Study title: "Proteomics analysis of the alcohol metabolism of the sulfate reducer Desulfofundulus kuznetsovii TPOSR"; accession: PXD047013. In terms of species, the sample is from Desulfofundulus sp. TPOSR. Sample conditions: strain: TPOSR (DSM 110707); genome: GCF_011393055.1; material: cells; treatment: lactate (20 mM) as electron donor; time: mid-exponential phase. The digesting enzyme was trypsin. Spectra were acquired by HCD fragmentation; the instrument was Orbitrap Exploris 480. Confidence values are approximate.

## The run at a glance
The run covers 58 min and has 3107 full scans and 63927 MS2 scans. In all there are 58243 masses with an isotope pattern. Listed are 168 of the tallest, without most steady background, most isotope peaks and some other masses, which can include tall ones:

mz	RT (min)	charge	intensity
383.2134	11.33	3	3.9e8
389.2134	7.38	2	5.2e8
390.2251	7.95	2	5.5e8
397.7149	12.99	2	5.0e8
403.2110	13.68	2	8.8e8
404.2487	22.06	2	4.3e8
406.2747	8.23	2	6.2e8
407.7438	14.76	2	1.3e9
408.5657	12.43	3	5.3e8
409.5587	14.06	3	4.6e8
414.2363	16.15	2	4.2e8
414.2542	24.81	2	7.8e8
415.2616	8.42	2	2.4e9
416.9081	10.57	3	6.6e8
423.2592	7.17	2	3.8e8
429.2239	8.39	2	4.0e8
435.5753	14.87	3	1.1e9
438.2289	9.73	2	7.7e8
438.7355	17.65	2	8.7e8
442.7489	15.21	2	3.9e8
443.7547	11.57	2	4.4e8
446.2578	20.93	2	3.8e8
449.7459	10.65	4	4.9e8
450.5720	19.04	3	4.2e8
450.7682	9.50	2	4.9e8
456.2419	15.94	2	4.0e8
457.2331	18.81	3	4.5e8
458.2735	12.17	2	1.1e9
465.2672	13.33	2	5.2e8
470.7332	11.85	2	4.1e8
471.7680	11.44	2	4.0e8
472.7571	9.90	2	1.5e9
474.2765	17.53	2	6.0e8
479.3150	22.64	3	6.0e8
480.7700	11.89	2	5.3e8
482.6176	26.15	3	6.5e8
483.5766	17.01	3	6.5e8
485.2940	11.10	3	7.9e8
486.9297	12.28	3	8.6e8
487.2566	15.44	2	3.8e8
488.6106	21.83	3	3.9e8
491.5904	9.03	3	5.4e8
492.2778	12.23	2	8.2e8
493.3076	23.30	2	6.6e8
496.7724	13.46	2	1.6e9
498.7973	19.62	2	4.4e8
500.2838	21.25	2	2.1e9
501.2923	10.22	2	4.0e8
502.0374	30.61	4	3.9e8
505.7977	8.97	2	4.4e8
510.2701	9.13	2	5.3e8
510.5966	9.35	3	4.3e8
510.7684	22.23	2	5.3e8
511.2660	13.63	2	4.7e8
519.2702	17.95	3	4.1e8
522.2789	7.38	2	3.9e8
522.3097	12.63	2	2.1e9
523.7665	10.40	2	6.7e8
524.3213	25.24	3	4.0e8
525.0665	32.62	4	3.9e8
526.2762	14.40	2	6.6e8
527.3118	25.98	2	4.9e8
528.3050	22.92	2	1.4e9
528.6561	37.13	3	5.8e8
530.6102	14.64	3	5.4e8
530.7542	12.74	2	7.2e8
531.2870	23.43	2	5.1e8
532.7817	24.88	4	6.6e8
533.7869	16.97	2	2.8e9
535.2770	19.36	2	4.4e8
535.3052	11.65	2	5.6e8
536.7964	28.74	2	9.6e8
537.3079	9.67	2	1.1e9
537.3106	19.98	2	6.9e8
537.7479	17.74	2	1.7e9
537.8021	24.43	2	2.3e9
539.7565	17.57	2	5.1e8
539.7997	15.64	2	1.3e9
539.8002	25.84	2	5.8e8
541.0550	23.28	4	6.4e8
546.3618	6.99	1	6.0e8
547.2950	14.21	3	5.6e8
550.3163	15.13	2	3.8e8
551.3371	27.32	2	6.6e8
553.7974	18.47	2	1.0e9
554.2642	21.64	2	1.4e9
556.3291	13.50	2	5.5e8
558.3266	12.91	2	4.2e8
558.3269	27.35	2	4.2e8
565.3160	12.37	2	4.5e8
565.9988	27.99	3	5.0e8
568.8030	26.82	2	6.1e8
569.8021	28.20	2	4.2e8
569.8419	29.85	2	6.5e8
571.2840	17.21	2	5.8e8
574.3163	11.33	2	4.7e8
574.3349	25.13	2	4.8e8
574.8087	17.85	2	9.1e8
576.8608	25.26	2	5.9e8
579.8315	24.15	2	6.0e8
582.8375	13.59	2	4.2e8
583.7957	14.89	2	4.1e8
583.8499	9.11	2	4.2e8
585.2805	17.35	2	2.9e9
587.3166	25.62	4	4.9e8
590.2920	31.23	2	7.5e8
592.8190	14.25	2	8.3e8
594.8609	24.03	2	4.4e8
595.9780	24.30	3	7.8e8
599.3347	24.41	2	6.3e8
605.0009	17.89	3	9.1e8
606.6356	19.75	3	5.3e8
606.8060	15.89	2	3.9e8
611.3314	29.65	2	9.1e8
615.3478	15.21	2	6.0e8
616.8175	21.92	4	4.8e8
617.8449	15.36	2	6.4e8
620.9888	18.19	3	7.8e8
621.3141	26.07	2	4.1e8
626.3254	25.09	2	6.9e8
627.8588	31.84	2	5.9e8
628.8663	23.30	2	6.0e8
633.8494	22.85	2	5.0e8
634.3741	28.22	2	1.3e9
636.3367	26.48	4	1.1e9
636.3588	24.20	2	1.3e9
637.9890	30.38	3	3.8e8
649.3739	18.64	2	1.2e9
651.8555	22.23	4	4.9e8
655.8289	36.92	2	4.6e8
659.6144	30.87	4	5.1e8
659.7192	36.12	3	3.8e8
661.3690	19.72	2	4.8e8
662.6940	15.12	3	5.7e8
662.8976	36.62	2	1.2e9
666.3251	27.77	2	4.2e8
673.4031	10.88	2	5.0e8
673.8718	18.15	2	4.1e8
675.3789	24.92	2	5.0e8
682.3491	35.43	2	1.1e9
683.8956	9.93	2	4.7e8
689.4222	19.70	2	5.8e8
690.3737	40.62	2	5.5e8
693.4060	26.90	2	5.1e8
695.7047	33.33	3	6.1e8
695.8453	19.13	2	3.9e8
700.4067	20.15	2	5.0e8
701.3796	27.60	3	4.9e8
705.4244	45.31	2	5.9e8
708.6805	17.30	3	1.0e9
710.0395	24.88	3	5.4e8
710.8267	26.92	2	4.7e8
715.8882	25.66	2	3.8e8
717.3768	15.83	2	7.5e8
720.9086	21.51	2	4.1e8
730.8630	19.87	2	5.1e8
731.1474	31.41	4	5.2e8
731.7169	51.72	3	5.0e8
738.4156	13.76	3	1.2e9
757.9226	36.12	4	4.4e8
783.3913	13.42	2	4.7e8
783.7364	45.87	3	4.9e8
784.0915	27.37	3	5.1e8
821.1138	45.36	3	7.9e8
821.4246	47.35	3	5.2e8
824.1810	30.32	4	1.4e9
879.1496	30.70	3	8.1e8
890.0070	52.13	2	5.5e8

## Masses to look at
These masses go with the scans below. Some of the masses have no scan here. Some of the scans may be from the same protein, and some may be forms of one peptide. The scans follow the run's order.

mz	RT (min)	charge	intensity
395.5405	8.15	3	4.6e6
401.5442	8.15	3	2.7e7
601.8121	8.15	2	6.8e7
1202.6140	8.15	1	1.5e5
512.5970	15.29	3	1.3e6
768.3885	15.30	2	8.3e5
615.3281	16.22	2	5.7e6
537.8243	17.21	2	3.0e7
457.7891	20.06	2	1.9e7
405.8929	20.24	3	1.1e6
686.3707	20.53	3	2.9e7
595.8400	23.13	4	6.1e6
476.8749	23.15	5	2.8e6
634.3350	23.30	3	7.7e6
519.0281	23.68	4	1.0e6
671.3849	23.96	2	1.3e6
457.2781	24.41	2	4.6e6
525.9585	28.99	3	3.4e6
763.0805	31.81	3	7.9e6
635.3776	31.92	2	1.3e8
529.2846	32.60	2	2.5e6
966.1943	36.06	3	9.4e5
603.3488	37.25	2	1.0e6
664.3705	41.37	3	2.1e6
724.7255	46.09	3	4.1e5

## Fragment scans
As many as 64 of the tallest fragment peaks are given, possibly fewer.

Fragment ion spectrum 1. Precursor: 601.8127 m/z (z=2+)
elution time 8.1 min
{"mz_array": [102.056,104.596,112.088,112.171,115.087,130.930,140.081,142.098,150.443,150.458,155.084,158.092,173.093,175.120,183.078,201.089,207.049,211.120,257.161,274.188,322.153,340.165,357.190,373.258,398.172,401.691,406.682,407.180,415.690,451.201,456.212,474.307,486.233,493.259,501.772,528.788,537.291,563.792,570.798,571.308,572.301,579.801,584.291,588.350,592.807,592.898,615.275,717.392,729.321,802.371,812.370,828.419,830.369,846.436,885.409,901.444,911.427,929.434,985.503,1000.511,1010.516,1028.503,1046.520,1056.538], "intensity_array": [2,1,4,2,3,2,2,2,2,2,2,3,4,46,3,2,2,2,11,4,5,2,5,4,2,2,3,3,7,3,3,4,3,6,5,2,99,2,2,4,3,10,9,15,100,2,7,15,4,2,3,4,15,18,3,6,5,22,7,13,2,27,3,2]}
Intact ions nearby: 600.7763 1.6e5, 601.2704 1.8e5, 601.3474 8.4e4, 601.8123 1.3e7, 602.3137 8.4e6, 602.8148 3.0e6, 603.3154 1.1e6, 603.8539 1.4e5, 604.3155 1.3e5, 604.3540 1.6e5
Proposed sequence: EAREENTVVR (prob. 0.99)
Ion assignments: 592.807 precursor-H2O++ | 537.291 y9++ | 175.120 y1+ | 1028.503 b9+ | 929.434 b8+ | 846.436 y7+ | 717.392 y6+ | 588.350 y5+ | 830.369 b7+ | 1000.511 a9+ | 257.161 y2-NH3+ | 985.503 y8-NH3+ | 415.690 b7++ | 615.275 b5+ | 901.444 a8+ | 493.259 y8-NH3++ | 357.190 b3+ | 501.772 y8++ | 911.427 b8-H2O+ | 173.093 a2+ | 729.321 b6+ | 474.307 y4+ | 828.419 y7-H2O+ | 373.258 y3+ | 112.088 imm. R-NH3 | 274.188 y2+ | 183.078 b2-H2O+ | 406.682 b7-H2O++ | 456.212 b8-H2O++ | 486.233 b4+ | 158.092 y1-NH3+ | 201.089 b2+ | 1056.538 y9-NH3+ | 802.371 a7+ | 340.165 b3-NH3+ | 102.056 a1+

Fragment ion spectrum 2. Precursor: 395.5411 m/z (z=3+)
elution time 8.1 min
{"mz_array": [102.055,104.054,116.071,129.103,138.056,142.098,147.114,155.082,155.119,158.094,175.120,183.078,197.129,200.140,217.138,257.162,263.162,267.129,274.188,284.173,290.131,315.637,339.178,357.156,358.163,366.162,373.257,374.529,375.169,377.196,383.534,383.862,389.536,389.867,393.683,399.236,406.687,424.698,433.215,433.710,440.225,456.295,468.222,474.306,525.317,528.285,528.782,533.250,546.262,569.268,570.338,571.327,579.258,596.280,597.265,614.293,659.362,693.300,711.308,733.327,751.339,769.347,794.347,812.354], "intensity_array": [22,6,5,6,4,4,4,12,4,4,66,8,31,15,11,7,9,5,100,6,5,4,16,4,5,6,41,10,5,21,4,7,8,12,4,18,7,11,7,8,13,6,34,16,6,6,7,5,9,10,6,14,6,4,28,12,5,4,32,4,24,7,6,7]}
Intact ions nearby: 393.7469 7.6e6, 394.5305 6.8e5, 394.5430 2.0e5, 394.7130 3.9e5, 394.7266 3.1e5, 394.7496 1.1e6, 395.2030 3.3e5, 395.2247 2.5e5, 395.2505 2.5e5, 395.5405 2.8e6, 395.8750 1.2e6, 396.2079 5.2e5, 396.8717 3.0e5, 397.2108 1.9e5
Proposed sequence: EAREE[Dehydrated]NTVVR (prob. 0.45) or EARE[Dehydrated]ENTVVR (prob. 0.40) or none of these (prob. 0.15)
The peaks do not settle the modification site.
Ion assignments (top candidate): 274.188 y2+ | 175.120 y1+ | 373.257 y3+ | 468.222 b4-H2O+ | 711.308 b6+ | 597.265 b5+ | 102.055 a1+ | 339.178 b3-H2O+ | 474.306 y4+ | 571.327 y5-NH3+ | 389.867 precursor-NH3+++ | 569.268 a5+ | 389.536 precursor-H2O+++ | 183.078 b2-H2O+ | 528.782 y9++ M+1 | 257.162 y2-NH3+ | 812.354 b7+ | 579.258 b5-H2O+ | 528.285 y9++ | 456.295 y4-H2O+ | 570.338 y5-H2O+ | 794.347 b7-H2O+ | 290.131 b5-H2O++ | 158.094 y1-NH3+ | 693.300 b6-H2O+

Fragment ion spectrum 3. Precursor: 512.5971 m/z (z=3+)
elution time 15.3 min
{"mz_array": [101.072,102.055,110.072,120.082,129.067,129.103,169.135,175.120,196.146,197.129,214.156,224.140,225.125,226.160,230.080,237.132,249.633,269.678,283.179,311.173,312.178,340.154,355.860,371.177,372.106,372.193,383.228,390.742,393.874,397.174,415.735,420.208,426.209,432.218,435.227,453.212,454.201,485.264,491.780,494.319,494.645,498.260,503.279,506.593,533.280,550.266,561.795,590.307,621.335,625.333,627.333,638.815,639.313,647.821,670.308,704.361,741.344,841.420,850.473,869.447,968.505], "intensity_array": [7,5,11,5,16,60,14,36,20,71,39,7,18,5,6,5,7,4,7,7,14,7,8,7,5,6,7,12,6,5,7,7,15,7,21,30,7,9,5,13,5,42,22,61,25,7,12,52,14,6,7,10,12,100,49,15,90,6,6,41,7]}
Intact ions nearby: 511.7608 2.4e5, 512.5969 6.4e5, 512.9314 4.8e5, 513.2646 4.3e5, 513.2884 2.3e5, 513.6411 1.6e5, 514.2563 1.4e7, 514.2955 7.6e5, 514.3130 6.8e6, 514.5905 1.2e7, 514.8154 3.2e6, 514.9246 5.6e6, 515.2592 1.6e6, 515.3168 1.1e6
Proposed sequence: QIDGGPVKAGDWHR (prob. 0.99)
Ion assignments: 647.821 y12++ | 741.344 y6+ | 197.129 int(PV) | 506.593 precursor-H2O+++ | 590.307 y11++ | 670.308 y5+ | 498.260 y3+ | 869.447 y7+ | 214.156 a2+ | 175.120 y1+ | 453.212 b5-H2O+ | 533.280 y9++ | 435.227 y7++ | 225.125 b2-NH3+ | 129.067 int(AG) | 704.361 y13++ | 169.135 int(PV-CO) | 312.178 y2+ | 561.795 y10++ | 639.313 y12-NH3++ | 110.072 imm. H | 638.815 y12-H2O++ | 454.201 b5-NH3+ | 249.633 y3++ | 311.173 int(GGPV) | 550.266 b6-H2O+ | 224.140 b2-H2O+ | 101.072 a1+ | 432.218 y12+++ | 371.177 y6++ | 968.505 y8+ | 340.154 b3-NH3+ | 393.874 y11+++ | 230.080 int(DGG) | 397.174 b4-NH3+

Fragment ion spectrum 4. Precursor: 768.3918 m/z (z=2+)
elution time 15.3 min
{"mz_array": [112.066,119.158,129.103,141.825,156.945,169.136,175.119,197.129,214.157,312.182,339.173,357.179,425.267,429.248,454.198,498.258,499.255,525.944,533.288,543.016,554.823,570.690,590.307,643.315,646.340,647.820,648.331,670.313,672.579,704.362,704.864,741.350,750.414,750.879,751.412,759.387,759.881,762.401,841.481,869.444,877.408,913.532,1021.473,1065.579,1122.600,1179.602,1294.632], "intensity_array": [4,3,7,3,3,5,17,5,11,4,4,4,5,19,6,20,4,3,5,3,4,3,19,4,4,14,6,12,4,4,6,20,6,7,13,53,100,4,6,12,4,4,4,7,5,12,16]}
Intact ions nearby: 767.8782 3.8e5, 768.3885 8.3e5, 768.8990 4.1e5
The same neutral mass as scan 3, in a different charge state and at about the same time. Shared peaks include that scan's y3+, y5+, y6+, y7+, y9++, y11++, y12++ and y13++.
Proposed sequence: QIDGGPVKAGDWHR (prob. 0.99)
Ion assignments: 759.881 precursor-NH3++ | 759.387 precursor-H2O++ | 741.350 y6+ | 498.258 y3+ | 590.307 y11++ | 175.119 y1+ | 1294.632 y12+ | 647.820 y12++ | 869.444 y7+ | 1179.602 y11+ | 670.313 y5+ | 214.157 a2+ | 1065.579 y9+ | 704.864 y13++ M+1 | 454.198 b5-NH3+ | 1122.600 y10+ | 197.129 int(PV) | 533.288 y9++ | 169.136 int(PV-CO) | 339.173 b3-H2O+ | 704.362 y13++ | 357.179 b3+ | 312.182 y2+

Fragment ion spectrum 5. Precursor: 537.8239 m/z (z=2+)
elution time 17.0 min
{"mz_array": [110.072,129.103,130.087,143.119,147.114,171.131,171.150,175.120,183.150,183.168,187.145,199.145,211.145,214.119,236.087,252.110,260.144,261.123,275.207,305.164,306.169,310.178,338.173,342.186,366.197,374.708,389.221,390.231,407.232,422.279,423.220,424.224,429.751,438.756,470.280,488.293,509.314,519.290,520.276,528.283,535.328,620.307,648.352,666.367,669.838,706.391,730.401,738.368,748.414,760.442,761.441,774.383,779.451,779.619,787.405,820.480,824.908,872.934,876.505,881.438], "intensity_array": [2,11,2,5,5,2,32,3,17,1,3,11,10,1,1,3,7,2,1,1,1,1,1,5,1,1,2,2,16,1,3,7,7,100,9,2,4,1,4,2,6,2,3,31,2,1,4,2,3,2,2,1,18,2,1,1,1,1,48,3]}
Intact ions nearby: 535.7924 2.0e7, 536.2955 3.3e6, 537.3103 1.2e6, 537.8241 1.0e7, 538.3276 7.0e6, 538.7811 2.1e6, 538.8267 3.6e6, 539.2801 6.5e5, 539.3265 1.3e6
Proposed sequence: VVPIMKPYK (prob. 0.99)
Ion assignments: 438.756 y7++ | 876.505 y7+ | 171.150 a2+ | 666.367 y5+ | 779.451 y6+ | 183.150 int(PI-CO) | 407.232 y3+ | 129.103 y1-H2O+ | 199.145 b2+ | 211.145 int(PI) | 470.280 int(PIMK) | 260.144 int(MK) | 535.328 y4+ | 342.186 int(PIM) | 147.114 y1+ | 730.401 int(PIMKPY) | 389.221 y3-H2O+ | 390.231 y6++ | 488.293 y8++ | 130.087 y1-NH3+ | 261.123 int(PY) | 310.178 y2+

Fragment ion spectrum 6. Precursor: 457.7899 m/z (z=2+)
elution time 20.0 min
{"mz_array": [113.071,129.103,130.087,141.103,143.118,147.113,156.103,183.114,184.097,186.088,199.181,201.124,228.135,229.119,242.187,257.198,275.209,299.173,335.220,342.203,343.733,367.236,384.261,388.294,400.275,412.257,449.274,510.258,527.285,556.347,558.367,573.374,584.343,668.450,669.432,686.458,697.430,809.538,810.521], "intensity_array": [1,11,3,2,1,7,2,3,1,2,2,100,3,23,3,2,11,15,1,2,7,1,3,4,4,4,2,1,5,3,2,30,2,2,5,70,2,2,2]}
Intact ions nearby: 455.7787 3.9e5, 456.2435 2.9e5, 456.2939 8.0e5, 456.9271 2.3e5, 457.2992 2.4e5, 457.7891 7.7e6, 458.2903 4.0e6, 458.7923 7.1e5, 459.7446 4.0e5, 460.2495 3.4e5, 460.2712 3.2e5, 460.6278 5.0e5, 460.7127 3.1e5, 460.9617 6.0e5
Proposed sequence: DILNAIKK (prob. 0.99)
Ion assignments: 201.124 a2+ | 686.458 y6+ | 573.374 y5+ | 229.119 b2+ | 299.173 int(LNA) | 275.209 y2+ | 129.103 y1-H2O+ | 147.113 y1+ | 343.733 y6++ | 669.432 y6-NH3+ | 527.285 b5+ | 412.257 int(ILNA) | 400.275 y7++ | 388.294 y3+ | 228.135 int(LN) | 556.347 y5-NH3+ | 130.087 y1-NH3+ | 242.187 int(IK) | 257.198 y2-H2O+ | 186.088 int(NA) | 342.203 b3+ | 449.274 precursor-NH3++ | 335.220 y6-NH3++ | 510.258 b5-NH3+

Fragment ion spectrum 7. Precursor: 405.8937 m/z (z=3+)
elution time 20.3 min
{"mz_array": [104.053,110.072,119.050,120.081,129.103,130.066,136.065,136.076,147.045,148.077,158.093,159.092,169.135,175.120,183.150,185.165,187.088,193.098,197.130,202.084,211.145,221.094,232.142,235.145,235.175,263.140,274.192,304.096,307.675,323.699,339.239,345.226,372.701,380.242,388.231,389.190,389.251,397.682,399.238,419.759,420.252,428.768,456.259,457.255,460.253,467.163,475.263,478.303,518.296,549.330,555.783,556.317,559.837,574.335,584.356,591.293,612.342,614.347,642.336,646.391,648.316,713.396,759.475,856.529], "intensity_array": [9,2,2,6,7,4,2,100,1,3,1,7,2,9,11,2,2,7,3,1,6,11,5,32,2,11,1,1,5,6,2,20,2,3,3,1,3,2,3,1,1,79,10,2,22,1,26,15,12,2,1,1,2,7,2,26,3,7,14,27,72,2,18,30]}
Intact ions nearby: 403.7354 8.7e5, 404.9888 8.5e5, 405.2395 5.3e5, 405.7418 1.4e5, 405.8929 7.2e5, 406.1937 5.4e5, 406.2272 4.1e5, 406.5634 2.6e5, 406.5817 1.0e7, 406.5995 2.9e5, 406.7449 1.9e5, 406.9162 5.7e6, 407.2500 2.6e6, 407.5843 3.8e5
Proposed sequence: RLEGWVSNVR (prob. 0.90)
Ion assignments: 475.263 y4+ | 642.336 b5+ | 456.259 b4+ | 175.120 y1+ | 574.335 y5+ | 614.347 a5+ | 159.092 imm. W | 388.231 y3+ | 399.238 b3+ | 457.255 y4-H2O+ | 158.093 y1-NH3+ | 556.317 y5-H2O+ | 274.192 y2+

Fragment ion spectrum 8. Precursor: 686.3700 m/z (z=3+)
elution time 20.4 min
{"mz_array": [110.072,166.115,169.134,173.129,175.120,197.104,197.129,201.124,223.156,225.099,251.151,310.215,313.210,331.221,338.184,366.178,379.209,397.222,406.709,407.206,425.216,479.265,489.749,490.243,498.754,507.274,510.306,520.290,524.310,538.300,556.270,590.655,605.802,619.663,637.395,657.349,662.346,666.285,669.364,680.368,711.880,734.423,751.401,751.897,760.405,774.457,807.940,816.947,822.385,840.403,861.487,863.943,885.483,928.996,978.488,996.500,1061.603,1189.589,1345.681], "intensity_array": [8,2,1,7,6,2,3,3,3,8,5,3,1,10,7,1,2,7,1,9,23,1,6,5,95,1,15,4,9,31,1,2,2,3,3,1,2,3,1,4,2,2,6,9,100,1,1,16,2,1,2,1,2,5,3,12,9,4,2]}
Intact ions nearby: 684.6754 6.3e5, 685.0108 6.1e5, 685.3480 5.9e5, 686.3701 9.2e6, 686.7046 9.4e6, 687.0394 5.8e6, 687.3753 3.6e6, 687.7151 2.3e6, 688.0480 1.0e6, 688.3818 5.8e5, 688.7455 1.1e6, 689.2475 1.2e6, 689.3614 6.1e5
Proposed sequence: SLSHLPVIVDPSHATGDRR (prob. 0.99)
Ion assignments: 760.405 y14++ | 498.754 y9++ | 538.300 b5+ | 425.216 b4+ | 816.947 y15++ | 510.306 a5+ | 996.500 y9+ | 331.221 y2+ | 524.310 int(PVIVD) | 407.206 b4-H2O+ | 751.897 y14-NH3++ | 1061.603 b10+ | 110.072 imm. H | 225.099 int(SH) | 338.184 y6++ | 173.129 a2+ | 397.222 a4+ | 175.120 y1+ | 489.749 y9-H2O++ | 751.401 y14-H2O++ | 251.151 int(HL) | 490.243 y9-NH3++ | 928.996 y17++ | 520.290 b5-H2O+ | 680.368 precursor-H2O+++ | 197.129 int(PV) | 619.663 y17+++ | 223.156 int(HL-CO) | 978.488 y9-H2O+ | 310.215 int(LPV) | 201.124 b2+ | 197.104 int(SH-CO) | 885.483 y16++ | 662.346 y12++ | 590.655 y16+++ | 711.880 y13++ | 166.115 y2++ | 605.802 y11++ | 734.423 b7+ | 169.134 int(PV-CO) | 406.709 y7++ | 807.940 y15-H2O++ | 863.943 b17++ | 556.270 y10++ | 313.210 y2-H2O+ | 657.349 y6-H2O+

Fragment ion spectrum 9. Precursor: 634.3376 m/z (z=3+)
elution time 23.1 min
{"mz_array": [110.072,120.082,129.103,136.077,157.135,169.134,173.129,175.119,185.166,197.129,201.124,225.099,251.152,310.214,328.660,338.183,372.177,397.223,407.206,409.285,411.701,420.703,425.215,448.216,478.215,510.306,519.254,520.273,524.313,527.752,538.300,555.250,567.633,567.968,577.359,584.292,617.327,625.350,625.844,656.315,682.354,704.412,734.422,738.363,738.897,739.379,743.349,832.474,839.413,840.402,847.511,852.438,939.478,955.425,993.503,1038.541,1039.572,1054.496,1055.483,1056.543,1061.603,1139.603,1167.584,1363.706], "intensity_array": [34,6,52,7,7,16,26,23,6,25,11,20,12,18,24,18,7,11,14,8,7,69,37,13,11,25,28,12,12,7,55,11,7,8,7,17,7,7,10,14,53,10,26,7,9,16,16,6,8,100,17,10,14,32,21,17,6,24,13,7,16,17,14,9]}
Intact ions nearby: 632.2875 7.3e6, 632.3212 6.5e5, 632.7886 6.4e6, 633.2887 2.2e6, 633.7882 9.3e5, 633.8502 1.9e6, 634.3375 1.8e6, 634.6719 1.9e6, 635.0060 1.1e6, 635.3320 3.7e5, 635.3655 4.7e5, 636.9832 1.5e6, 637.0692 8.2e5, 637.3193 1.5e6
Compared with scan 8, the neutral mass is about 156.10 Da lighter. Recurring here: scan 8's b2+, b4+, b5+, b7+, b10+ and y1+. Shifted by that mass, divided by the ion's charge: that scan's y7++ to 328.660 (y6++ here), y9+ to 840.402 (y8+ here), y9++ to 420.703 (y8++ here), y10++ to 478.215 (y9++ here), y11++ to 527.752 (y10++ here).
Proposed sequence: SLSHLPVIVDPSHATGDR (prob. 0.99)
Ion assignments: 840.402 y8+ | 420.703 y8++ | 538.300 b5+ | 682.354 y13++ | 425.215 b4+ | 110.072 imm. H | 955.425 y9+ | 519.254 y5+ | 173.129 a2+ | 734.422 b7+ | 197.129 int(PV) | 510.306 a5+ | 328.660 y6++ | 1054.496 y10+ | 175.119 y1+ | 225.099 int(SH) | 338.183 int(LSH) | 310.214 int(LPV) | 584.292 y11++ | 847.511 b8+ | 743.349 y7+ | 1061.603 b10+ | 169.134 int(PV-CO) | 656.315 y6+ | 407.206 b4-H2O+ | 1167.584 y11+ | 448.216 y4+ | 524.313 int(PVIVD) | 251.152 int(HL) | 478.215 y9++ | 201.124 b2+ | 397.223 a4+ | 738.897 y14++ | 1363.706 y13+ | 567.968 y16+++ M+1 | 409.285 int(PVIV) | 411.701 y8-H2O++ | 527.752 y10++ | 372.177 y7++ | 567.633 y16+++

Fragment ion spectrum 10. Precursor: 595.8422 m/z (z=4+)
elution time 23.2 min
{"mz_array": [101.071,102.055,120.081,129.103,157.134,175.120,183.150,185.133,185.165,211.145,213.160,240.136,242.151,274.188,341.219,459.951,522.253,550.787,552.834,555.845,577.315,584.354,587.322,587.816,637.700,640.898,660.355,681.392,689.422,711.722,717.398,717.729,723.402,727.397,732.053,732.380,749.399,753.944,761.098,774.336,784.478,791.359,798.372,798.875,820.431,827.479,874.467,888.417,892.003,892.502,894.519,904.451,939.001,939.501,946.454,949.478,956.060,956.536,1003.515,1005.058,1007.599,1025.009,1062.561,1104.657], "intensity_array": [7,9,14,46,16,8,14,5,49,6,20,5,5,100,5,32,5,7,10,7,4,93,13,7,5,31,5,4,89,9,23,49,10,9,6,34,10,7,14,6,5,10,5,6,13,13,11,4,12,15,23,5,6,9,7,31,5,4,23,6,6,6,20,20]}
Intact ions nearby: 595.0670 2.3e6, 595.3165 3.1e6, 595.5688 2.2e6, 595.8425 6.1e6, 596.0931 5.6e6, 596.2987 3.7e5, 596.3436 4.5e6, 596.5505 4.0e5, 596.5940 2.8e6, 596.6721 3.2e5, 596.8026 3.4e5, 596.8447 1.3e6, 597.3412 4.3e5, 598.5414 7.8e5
Proposed sequence: VLQEKEFEPLGAVRPVKADVR (prob. 0.99)
Ion assignments: 274.188 y2+ | 584.354 y11++ | 689.422 y13++ | 185.165 a2+ | 459.951 y13+++ | 640.898 y12++ | 1003.515 b8+ | 213.160 b2+ | 892.502 y16++ M+1 | 761.098 y20+++ | 183.150 int(PL-CO) | 120.081 imm. F | 827.479 y15++ | 892.003 y16++ | 874.467 b7+ | 723.402 y19+++ | 102.055 imm. E | 727.397 b6+ | 175.120 y1+ | 101.071 imm. Q | 753.944 y14++ | 555.845 y10++ | 550.787 b9++ | 211.145 int(PL) | 242.151 int(LQ) | 784.478 y7+ | 341.219 b3+ | 637.700 y17+++

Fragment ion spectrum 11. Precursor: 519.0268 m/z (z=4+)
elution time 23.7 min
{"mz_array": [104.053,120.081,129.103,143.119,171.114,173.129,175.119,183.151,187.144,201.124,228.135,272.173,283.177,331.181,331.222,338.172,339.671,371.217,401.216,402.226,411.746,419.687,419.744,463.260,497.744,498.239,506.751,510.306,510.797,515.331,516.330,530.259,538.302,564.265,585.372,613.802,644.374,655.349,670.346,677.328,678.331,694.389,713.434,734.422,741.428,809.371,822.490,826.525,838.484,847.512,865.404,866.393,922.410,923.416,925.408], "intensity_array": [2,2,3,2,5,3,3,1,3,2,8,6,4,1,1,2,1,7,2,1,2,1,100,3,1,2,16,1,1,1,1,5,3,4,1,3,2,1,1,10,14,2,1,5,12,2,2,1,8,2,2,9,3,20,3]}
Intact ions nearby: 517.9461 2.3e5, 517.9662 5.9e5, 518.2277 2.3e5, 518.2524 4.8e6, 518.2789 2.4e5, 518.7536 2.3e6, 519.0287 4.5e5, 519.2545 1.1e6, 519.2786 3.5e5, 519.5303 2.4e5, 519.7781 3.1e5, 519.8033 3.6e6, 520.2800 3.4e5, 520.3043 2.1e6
Proposed sequence: SLSHLPVIVDPSH[Oxidation]ATGDRR (prob. 0.30) or SLSHLPVIVDP[Oxidation]SHATGDRR (prob. 0.10) or none of these (prob. 0.60)
The peaks do not settle the modification site.
Ion assignments (top candidate): 506.751 y9++ | 734.422 b7+ | 564.265 y10++ | 538.302 b5+ | 613.802 y11++ | 175.119 y1+ | 173.129 a2+ | 201.124 b2+ | 338.172 y9+++ | 498.239 y9-NH3++ | 847.512 b8+ | 497.744 y9-H2O++ | 670.346 y12++ | 331.222 y2+ | 510.306 a5+

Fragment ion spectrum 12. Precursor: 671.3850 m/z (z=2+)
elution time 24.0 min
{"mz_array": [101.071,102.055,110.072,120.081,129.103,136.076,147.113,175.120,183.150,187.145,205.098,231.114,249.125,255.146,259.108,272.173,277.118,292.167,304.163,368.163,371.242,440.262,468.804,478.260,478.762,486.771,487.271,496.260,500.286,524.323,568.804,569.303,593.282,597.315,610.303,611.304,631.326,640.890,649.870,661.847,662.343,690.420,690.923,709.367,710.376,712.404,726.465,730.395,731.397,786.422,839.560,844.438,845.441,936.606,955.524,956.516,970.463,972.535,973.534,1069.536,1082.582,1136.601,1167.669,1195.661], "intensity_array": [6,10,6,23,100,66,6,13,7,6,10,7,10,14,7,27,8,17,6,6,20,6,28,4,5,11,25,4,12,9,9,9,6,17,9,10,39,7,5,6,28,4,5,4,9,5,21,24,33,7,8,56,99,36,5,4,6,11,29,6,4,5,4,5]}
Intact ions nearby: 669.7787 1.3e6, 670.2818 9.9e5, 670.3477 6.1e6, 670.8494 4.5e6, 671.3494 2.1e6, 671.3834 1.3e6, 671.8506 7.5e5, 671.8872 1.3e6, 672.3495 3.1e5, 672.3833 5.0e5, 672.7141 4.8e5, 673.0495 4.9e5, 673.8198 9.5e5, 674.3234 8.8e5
Proposed sequence: EFEPLGAVRPVK (prob. 0.90)
Ion assignments: 129.103 y1-H2O+ | 936.606 y9+ | 468.804 y9++ | 120.081 imm. F | 726.465 y7+ | 249.125 a2+ | 102.055 a1+ | 524.323 y10-H2O++ | 839.560 y8+ | 277.118 b2+ | 259.108 b2-H2O+ | 147.113 y1+ | 1195.661 b11+
Further peaks fit a co-eluting peptide: FGYKNVMEVPR [z=2] - 175.120 y1+ | 205.098 b2+ | 272.173 y2+ | 368.163 b3+ | 371.242 y3+ | 496.260 b4+ | 500.286 y4+ | 610.303 b5+ | 631.326 y5+ | 709.367 b6+ | 730.395 y6+ | 844.438 y7+ | 972.535 y8+

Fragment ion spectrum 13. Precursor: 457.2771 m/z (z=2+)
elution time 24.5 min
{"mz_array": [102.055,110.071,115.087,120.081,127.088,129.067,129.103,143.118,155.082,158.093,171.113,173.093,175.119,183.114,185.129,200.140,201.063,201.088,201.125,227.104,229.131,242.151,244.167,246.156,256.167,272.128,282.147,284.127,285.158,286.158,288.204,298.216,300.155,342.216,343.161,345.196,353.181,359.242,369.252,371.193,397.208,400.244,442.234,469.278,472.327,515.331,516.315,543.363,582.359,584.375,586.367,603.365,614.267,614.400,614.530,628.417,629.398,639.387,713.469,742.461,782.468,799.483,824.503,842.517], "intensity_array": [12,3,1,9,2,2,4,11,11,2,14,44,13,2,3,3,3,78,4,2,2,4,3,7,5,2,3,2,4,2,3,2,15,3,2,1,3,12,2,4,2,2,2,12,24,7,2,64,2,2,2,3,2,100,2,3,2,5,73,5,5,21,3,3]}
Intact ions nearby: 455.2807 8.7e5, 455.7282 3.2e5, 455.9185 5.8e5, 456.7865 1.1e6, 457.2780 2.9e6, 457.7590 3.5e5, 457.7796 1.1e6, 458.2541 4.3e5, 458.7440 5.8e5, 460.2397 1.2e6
Proposed sequence: AEVAALLAR (prob. 0.99)
Ion assignments: 614.400 y6+ | 201.088 b2+ | 713.469 y7+ | 543.363 y5+ | 173.093 a2+ | 472.327 y4+ | 300.155 b3+ | 175.119 y1+ | 359.242 y3+ | 102.055 imm. E | 246.156 y2+ | 256.167 int(AAL) | 371.193 b4+ | 242.151 int(VAA) | 824.503 y8-H2O+ | 842.517 y8+ | 342.216 y3-NH3+ | 353.181 b4-H2O+ | 282.147 b3-H2O+ | 185.129 int(AL) | 158.093 y1-NH3+ | 298.216 int(ALL) | 369.252 int(AALL) | 442.234 b5+ | 229.131 y2-NH3+
Further peaks fit a co-eluting peptide: IGNINLIR [z=2] - 171.113 b2+ | 285.158 b3+ | 288.204 y2+ | 515.331 y4+ | 628.417 y5+ | 742.461 y6+ | 799.483 y7+

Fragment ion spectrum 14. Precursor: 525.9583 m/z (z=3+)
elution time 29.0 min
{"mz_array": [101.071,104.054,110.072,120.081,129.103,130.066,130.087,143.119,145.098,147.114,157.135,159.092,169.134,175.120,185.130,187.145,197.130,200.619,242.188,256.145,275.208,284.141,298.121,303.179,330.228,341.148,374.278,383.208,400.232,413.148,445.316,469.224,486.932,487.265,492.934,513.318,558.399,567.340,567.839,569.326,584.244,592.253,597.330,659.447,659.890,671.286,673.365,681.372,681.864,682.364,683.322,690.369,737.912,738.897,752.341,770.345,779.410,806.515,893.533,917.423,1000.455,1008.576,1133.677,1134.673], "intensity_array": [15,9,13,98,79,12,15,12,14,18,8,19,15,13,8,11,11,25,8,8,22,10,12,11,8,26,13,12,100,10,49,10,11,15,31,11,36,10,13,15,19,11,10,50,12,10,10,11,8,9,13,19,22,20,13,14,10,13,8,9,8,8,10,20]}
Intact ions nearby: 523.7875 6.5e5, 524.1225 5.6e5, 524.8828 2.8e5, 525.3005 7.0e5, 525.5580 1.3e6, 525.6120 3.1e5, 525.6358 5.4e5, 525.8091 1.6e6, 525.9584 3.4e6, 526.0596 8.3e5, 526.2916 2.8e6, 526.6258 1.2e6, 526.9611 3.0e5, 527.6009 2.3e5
Proposed sequence: VPWGQDSFTLAVKK (prob. 0.99)
Ion assignments: 120.081 imm. F | 129.103 y1-H2O+ | 659.447 y6+ | 445.316 y4+ | 558.399 y5+ | 492.934 y13+++ | 275.208 y2+ | 738.897 y13++ | 159.092 imm. W | 584.244 int(PWGQD) | 690.369 y12++ | 147.114 y1+ | 101.071 imm. Q | 169.134 a2+ | 130.087 y1-NH3+ | 770.345 b7+ | 374.278 y3+ | 683.322 b6+ | 752.341 b7-H2O+ | 806.515 y7+ | 383.208 b3+ | 197.130 b2+ | 681.372 y12-H2O++ | 597.330 y11++ | 284.141 int(PW) | 917.423 b8+ | 682.364 y12-NH3++ M+1 | 157.135 int(LA-CO) | 185.130 int(LA) | 1008.576 y9+ | 256.145 int(PW-CO) | 1000.455 b9-H2O+ | 893.533 y8+ | 681.864 y12-NH3++ | 330.228 y6++

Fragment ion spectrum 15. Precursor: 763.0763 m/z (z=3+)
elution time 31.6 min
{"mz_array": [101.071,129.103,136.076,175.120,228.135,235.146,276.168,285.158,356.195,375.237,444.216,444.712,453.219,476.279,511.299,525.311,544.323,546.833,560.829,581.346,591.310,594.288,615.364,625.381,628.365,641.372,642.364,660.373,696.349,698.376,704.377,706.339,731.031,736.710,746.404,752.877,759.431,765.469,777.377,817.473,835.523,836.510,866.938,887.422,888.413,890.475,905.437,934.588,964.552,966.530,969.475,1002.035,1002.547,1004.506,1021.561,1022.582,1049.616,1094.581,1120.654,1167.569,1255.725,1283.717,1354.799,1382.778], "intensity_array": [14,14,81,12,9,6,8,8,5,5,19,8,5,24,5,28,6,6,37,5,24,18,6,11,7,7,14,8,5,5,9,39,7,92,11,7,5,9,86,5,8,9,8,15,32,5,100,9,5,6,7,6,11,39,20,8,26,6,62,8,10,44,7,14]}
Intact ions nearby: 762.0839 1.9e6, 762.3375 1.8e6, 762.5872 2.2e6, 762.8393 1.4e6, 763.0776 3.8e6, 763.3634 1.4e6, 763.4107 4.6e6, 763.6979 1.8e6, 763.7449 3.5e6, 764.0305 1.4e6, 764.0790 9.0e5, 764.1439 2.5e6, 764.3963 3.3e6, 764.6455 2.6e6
Proposed sequence: VGQAIRPLVDAYVQADDTVTR (prob. 0.99)
Ion assignments: 905.437 y8+ | 777.377 y7+ | 136.076 imm. Y | 1120.654 b11+ | 1283.717 b12+ | 706.339 y6+ | 1004.506 y9+ | 560.829 b11++ | 888.413 y8-NH3+ | 525.311 b10++ | 1049.616 b10+ | 591.310 y5+ | 444.216 y8-H2O++ | 887.422 y8-H2O+ | 1382.778 b13+ | 642.364 b12++ | 129.103 a2+ | 101.071 imm. Q | 175.120 y1+ | 625.381 b6+ | 1255.725 a12+ | 228.135 int(VQ) | 934.588 b9+ | 1167.569 y10+ | 835.523 b8+ | 444.712 y8-NH3++ | 285.158 b3+ | 276.168 y2+ | 1354.799 a13+ | 1002.035 y18++ | 1094.581 y20++ | 356.195 b4+ | 453.219 y8++ | 375.237 y3+

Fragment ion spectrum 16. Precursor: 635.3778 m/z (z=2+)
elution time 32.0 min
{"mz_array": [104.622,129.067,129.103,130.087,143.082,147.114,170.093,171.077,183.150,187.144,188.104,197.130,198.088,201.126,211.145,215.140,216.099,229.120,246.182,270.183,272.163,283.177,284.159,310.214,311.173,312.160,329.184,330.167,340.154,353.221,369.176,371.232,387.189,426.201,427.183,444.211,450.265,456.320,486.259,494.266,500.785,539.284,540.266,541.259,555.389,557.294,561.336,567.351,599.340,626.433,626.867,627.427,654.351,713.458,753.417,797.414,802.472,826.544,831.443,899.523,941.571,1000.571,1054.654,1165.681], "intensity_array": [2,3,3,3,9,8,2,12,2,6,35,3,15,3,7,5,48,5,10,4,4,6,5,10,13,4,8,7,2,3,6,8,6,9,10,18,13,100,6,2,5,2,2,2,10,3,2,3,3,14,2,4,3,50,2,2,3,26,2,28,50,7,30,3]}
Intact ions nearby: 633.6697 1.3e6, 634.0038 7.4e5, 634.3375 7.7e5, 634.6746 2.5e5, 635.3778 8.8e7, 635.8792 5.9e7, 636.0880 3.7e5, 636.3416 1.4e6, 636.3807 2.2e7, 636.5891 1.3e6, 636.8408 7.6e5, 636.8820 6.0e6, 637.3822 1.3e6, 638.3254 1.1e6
Proposed sequence: NTLDLSAVPLVK (prob. 0.99)
Ion assignments: 456.320 y4+ | 941.571 y9+ | 713.458 y7+ | 216.099 b2+ | 188.104 a2+ | 1054.654 y10+ | 826.544 y8+ | 444.211 b4+ | 198.088 b2-H2O+ | 311.173 b3-H2O+ | 246.182 y2+ | 427.183 b4-NH3+ | 310.214 int(VPL) | 555.389 y5+ | 426.201 b4-H2O+ | 147.114 y1+ | 371.232 int(LSAV) | 329.184 b3+ | 330.167 int(TLD) | 211.145 int(PL) | 187.144 int(TL-CO) | 387.189 int(DLSA) | 215.140 int(TL) | 229.120 int(LD) | 312.160 b3-NH3+ | 272.163 int(LSA) | 201.126 int(LS) | 129.103 y1-H2O+ | 197.130 int(VP) | 130.087 y1-NH3+ | 557.294 b5+ | 797.414 b8-NH3+ | 626.867 precursor-NH3++ | 539.284 b5-H2O+ | 183.150 int(PL-CO) | 540.266 b5-NH3+

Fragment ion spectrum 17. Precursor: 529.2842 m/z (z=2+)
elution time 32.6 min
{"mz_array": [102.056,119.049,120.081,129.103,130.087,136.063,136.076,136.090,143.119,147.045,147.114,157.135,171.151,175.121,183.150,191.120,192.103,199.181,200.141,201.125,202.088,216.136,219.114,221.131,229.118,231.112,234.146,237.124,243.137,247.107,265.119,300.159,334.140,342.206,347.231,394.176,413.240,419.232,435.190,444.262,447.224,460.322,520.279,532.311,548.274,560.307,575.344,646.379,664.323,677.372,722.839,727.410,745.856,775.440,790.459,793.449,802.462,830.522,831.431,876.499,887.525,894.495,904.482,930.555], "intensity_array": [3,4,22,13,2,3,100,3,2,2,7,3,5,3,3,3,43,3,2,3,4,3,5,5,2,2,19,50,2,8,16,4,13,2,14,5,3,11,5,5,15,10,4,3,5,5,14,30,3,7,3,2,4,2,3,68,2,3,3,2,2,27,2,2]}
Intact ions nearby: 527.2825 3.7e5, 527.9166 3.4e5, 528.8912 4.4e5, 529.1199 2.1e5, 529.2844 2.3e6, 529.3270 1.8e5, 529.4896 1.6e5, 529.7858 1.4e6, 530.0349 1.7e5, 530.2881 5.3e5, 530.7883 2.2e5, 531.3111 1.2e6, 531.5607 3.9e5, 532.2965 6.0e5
Proposed sequence: YTFADIISK (prob. 0.99)
Ion assignments: 136.076 imm. Y | 793.449 y7+ | 237.124 a2+ | 646.379 y6+ | 894.495 y8+ | 120.081 imm. F | 234.146 y2+ | 265.119 b2+ | 447.224 int(FADI) | 575.344 y5+ | 347.231 y3+ | 129.103 y1-H2O+ | 334.140 int(FAD) | 460.322 y4+ | 247.107 b2-H2O+ | 147.114 y1+ | 219.114 int(FA) | 435.190 int(TFAD) | 394.176 b3-H2O+ | 300.159 int(ADI) | 520.279 precursor-H2O++ | 201.125 int(IS) | 191.120 int(FA-CO) | 216.136 y2-H2O+ | 413.240 int(ADII) | 229.118 int(DI) | 775.440 y7-H2O+ | 130.087 y1-NH3+ | 342.206 int(DII)

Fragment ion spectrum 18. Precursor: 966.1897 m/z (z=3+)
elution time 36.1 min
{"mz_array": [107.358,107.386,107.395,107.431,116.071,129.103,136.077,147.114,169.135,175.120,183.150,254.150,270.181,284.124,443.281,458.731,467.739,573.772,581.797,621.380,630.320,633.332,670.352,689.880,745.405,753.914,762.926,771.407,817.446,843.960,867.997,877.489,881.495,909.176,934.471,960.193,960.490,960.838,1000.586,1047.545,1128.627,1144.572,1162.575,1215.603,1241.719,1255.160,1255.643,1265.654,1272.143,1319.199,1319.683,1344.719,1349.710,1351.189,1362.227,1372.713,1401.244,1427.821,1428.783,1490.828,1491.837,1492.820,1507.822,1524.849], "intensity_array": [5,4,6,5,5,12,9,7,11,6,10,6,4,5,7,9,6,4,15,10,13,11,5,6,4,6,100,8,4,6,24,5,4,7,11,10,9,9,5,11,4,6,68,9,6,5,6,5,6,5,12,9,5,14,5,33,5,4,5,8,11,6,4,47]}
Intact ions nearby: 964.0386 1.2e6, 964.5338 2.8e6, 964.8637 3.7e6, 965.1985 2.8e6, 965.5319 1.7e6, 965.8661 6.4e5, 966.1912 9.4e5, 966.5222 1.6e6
Proposed sequence: GDRVEITYLDPIPGEIQDERVLQIK (prob. 0.99)
Ion assignments: 762.926 y13++ | 1162.575 b10+ | 1524.849 y13+ | 1372.713 b12+ | 867.997 y15++ | 581.797 b10++ | 630.320 b11++ | 129.103 y1-H2O+ | 934.471 b8+ | 1047.545 b9+ | 960.193 precursor-H2O+++ | 458.731 b8-H2O++ | 136.077 imm. Y | 1344.719 a12+ | 771.407 b7+ | 147.114 y1+ | 443.281 y7++ | 1241.719 y10+ | 467.739 b8++ | 1144.572 b10-H2O+ | 753.914 y13-H2O++ | 1319.199 b23++ | 284.124 int(PGE) | 670.352 b6+ | 1255.160 b22++ | 1000.586 y8+ | 1507.822 y13-NH3+ | 1128.627 y9+

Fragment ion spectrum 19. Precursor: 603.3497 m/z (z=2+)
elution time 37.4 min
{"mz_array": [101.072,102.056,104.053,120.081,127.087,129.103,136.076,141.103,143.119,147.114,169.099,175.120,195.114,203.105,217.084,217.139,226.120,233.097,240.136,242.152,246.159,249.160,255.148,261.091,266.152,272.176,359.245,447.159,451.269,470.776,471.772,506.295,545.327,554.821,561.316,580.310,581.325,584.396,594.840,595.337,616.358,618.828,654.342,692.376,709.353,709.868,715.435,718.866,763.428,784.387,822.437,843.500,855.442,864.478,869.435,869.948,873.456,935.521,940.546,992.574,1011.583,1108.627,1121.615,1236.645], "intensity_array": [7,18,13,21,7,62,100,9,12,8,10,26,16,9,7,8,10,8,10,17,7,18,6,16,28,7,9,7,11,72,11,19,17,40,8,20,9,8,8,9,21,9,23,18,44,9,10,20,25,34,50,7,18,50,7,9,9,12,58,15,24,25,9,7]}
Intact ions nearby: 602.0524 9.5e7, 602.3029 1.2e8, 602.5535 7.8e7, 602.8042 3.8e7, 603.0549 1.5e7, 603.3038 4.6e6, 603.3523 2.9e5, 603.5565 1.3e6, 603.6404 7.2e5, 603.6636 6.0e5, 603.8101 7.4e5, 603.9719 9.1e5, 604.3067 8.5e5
Proposed sequence: none found

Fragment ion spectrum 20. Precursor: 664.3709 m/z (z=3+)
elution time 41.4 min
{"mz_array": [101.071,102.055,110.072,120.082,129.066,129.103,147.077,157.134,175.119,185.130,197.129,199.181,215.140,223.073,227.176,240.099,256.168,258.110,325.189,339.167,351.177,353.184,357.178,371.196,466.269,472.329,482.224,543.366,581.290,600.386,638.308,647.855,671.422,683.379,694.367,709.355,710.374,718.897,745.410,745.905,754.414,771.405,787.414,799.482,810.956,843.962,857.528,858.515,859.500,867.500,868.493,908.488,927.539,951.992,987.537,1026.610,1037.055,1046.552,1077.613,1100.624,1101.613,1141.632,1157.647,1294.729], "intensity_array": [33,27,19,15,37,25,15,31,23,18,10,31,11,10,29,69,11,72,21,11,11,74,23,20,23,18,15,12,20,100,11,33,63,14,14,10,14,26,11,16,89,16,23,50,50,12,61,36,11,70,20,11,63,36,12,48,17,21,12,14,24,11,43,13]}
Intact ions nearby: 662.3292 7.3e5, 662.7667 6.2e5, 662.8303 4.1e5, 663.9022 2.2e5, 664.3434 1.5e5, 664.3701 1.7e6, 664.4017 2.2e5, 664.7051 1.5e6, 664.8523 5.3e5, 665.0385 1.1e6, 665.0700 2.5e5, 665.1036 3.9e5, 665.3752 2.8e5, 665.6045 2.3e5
Proposed sequence: no reliable match

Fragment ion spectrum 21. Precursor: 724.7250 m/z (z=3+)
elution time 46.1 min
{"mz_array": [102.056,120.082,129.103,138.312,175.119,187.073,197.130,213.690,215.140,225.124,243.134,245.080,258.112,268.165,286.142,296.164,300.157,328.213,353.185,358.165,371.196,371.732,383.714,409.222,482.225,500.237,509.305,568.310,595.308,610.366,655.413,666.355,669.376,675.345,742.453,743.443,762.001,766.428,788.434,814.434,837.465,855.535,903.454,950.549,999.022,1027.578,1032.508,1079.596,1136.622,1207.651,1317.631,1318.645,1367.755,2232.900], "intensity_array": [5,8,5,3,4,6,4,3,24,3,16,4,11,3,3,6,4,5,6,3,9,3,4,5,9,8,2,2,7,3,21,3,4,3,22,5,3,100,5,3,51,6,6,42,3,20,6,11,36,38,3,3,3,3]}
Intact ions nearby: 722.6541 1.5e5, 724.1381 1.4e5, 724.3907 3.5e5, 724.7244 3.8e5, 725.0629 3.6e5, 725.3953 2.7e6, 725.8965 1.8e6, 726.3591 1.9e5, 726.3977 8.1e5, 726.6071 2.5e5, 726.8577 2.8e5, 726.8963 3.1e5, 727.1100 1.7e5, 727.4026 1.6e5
Proposed sequence: AQGGTLFLDEIGDISPALQVK (prob. 0.90)
Ion assignments: 742.453 y7+ | 655.413 y6+ | 1027.578 y10+ | 120.082 imm. F | 903.454 b9+ | 855.535 y8+ | 1032.508 b10+ | 102.056 imm. E | 328.213 y6++ | 129.103 y1-H2O+ | 788.434 b8+ | 1318.645 b13+ M+1 | 1317.631 b13+ | 675.345 b7+ | 814.434 y15-NH3++ | 371.732 y7++

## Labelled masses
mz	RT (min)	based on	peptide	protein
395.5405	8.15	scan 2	EAREE[Dehydrated]NTVVR (site uncertain)	a variant or close relative of 3-deoxy-D-arabinoheptulosonate-7-phosphate synthase (A0A1M6BBX5)
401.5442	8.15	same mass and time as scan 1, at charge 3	EAREENTVVR	a variant or close relative of 3-deoxy-D-arabinoheptulosonate-7-phosphate synthase (A0A1M6BBX5)
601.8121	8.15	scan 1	EAREENTVVR	a variant or close relative of 3-deoxy-D-arabinoheptulosonate-7-phosphate synthase (A0A1M6BBX5)
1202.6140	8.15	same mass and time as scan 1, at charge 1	EAREENTVVR	a variant or close relative of 3-deoxy-D-arabinoheptulosonate-7-phosphate synthase (A0A1M6BBX5)
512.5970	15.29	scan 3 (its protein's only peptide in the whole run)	QIDGGPVKAGDWHR	HepT-like domain-containing protein (A0A1M6K3R2) (rests on one peptide)
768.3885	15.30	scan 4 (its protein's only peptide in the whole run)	QIDGGPVKAGDWHR	HepT-like domain-containing protein (A0A1M6K3R2) (rests on one peptide)
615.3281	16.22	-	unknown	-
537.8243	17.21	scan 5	VVPIMKPYK	3-deoxy-D-arabinoheptulosonate-7-phosphate synthase (A0A1M6BBX5)
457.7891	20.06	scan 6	DILNAIKK	CBS domain-containing protein (A0A1M6D8U4)
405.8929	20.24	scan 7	RLEGWVSNVR	S-layer homology domain-containing protein (A0A1M6FQG8)
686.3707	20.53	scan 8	SLSHLPVIVDPSHATGDRR	3-deoxy-D-arabinoheptulosonate-7-phosphate synthase (A0A1M6BBX5)
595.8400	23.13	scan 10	VLQEKEFEPLGAVRPVKADVR	PAS domain S-box-containing protein (A0A1M6JQM9)
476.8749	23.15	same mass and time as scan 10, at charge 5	VLQEKEFEPLGAVRPVKADVR	PAS domain S-box-containing protein (A0A1M6JQM9)
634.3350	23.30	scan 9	SLSHLPVIVDPSHATGDR	3-deoxy-D-arabinoheptulosonate-7-phosphate synthase (A0A1M6BBX5)
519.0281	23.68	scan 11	SLSHLPVIVDPSH[Oxidation]ATGDRR (only a guess)	3-deoxy-D-arabinoheptulosonate-7-phosphate synthase (A0A1M6BBX5), if the peptide is right
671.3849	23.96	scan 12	EFEPLGAVRPVK	PAS domain S-box-containing protein (A0A1M6JQM9)
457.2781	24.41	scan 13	AEVAALLAR	S-layer homology domain-containing protein (A0A1M6FQG8)
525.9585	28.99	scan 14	VPWGQDSFTLAVKK	S-layer homology domain-containing protein (A0A1M6FQG8)
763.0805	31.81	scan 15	VGQAIRPLVDAYVQADDTVTR	CBS domain-containing protein (A0A1M6D8U4)
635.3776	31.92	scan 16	NTLDLSAVPLVK	3-deoxy-D-arabinoheptulosonate-7-phosphate synthase (A0A1M6BBX5)
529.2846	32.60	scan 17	YTFADIISK	PAS domain S-box-containing protein (A0A1M6JQM9)
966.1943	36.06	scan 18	GDRVEITYLDPIPGEIQDERVLQIK	S-layer homology domain-containing protein (A0A1M6FQG8)
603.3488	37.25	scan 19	unknown	-
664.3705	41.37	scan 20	unknown	-
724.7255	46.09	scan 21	AQGGTLFLDEIGDISPALQVK	PAS domain S-box-containing protein (A0A1M6JQM9)

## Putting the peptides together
- Scans 1, 2, 5, 8, 9 and 16: 5 peptides of 3-deoxy-D-arabinoheptulosonate-7-phosphate synthase (SAMN02745219_00384, A0A1M6BBX5, Desulfofundulus thermosubterraneus) or of its close relatives. Scan 11 may belong here too.
- Scans 6 and 15: 2 peptides of CBS domain-containing protein (SAMN02745219_00863, A0A1M6D8U4, Desulfofundulus thermosubterraneus). These scans cover residues 69-76 and 108-128 of its 166 residues.
- Scans 7, 13, 14 and 18: 4 peptides of S-layer homology domain-containing protein (SAMN02745219_01513, A0A1M6FQG8, Desulfofundulus thermosubterraneus). These scans cover residues 121-134, 154-162, 246-255 and 449-473 of its 554 residues.
- Scans 10, 12, 17 and 21: 4 peptides of PAS domain S-box-containing protein (SAMN02745219_02670, A0A1M6JQM9, Desulfofundulus thermosubterraneus). These scans cover residues 133-141, 229-249 and 253-273 of its 447 residues.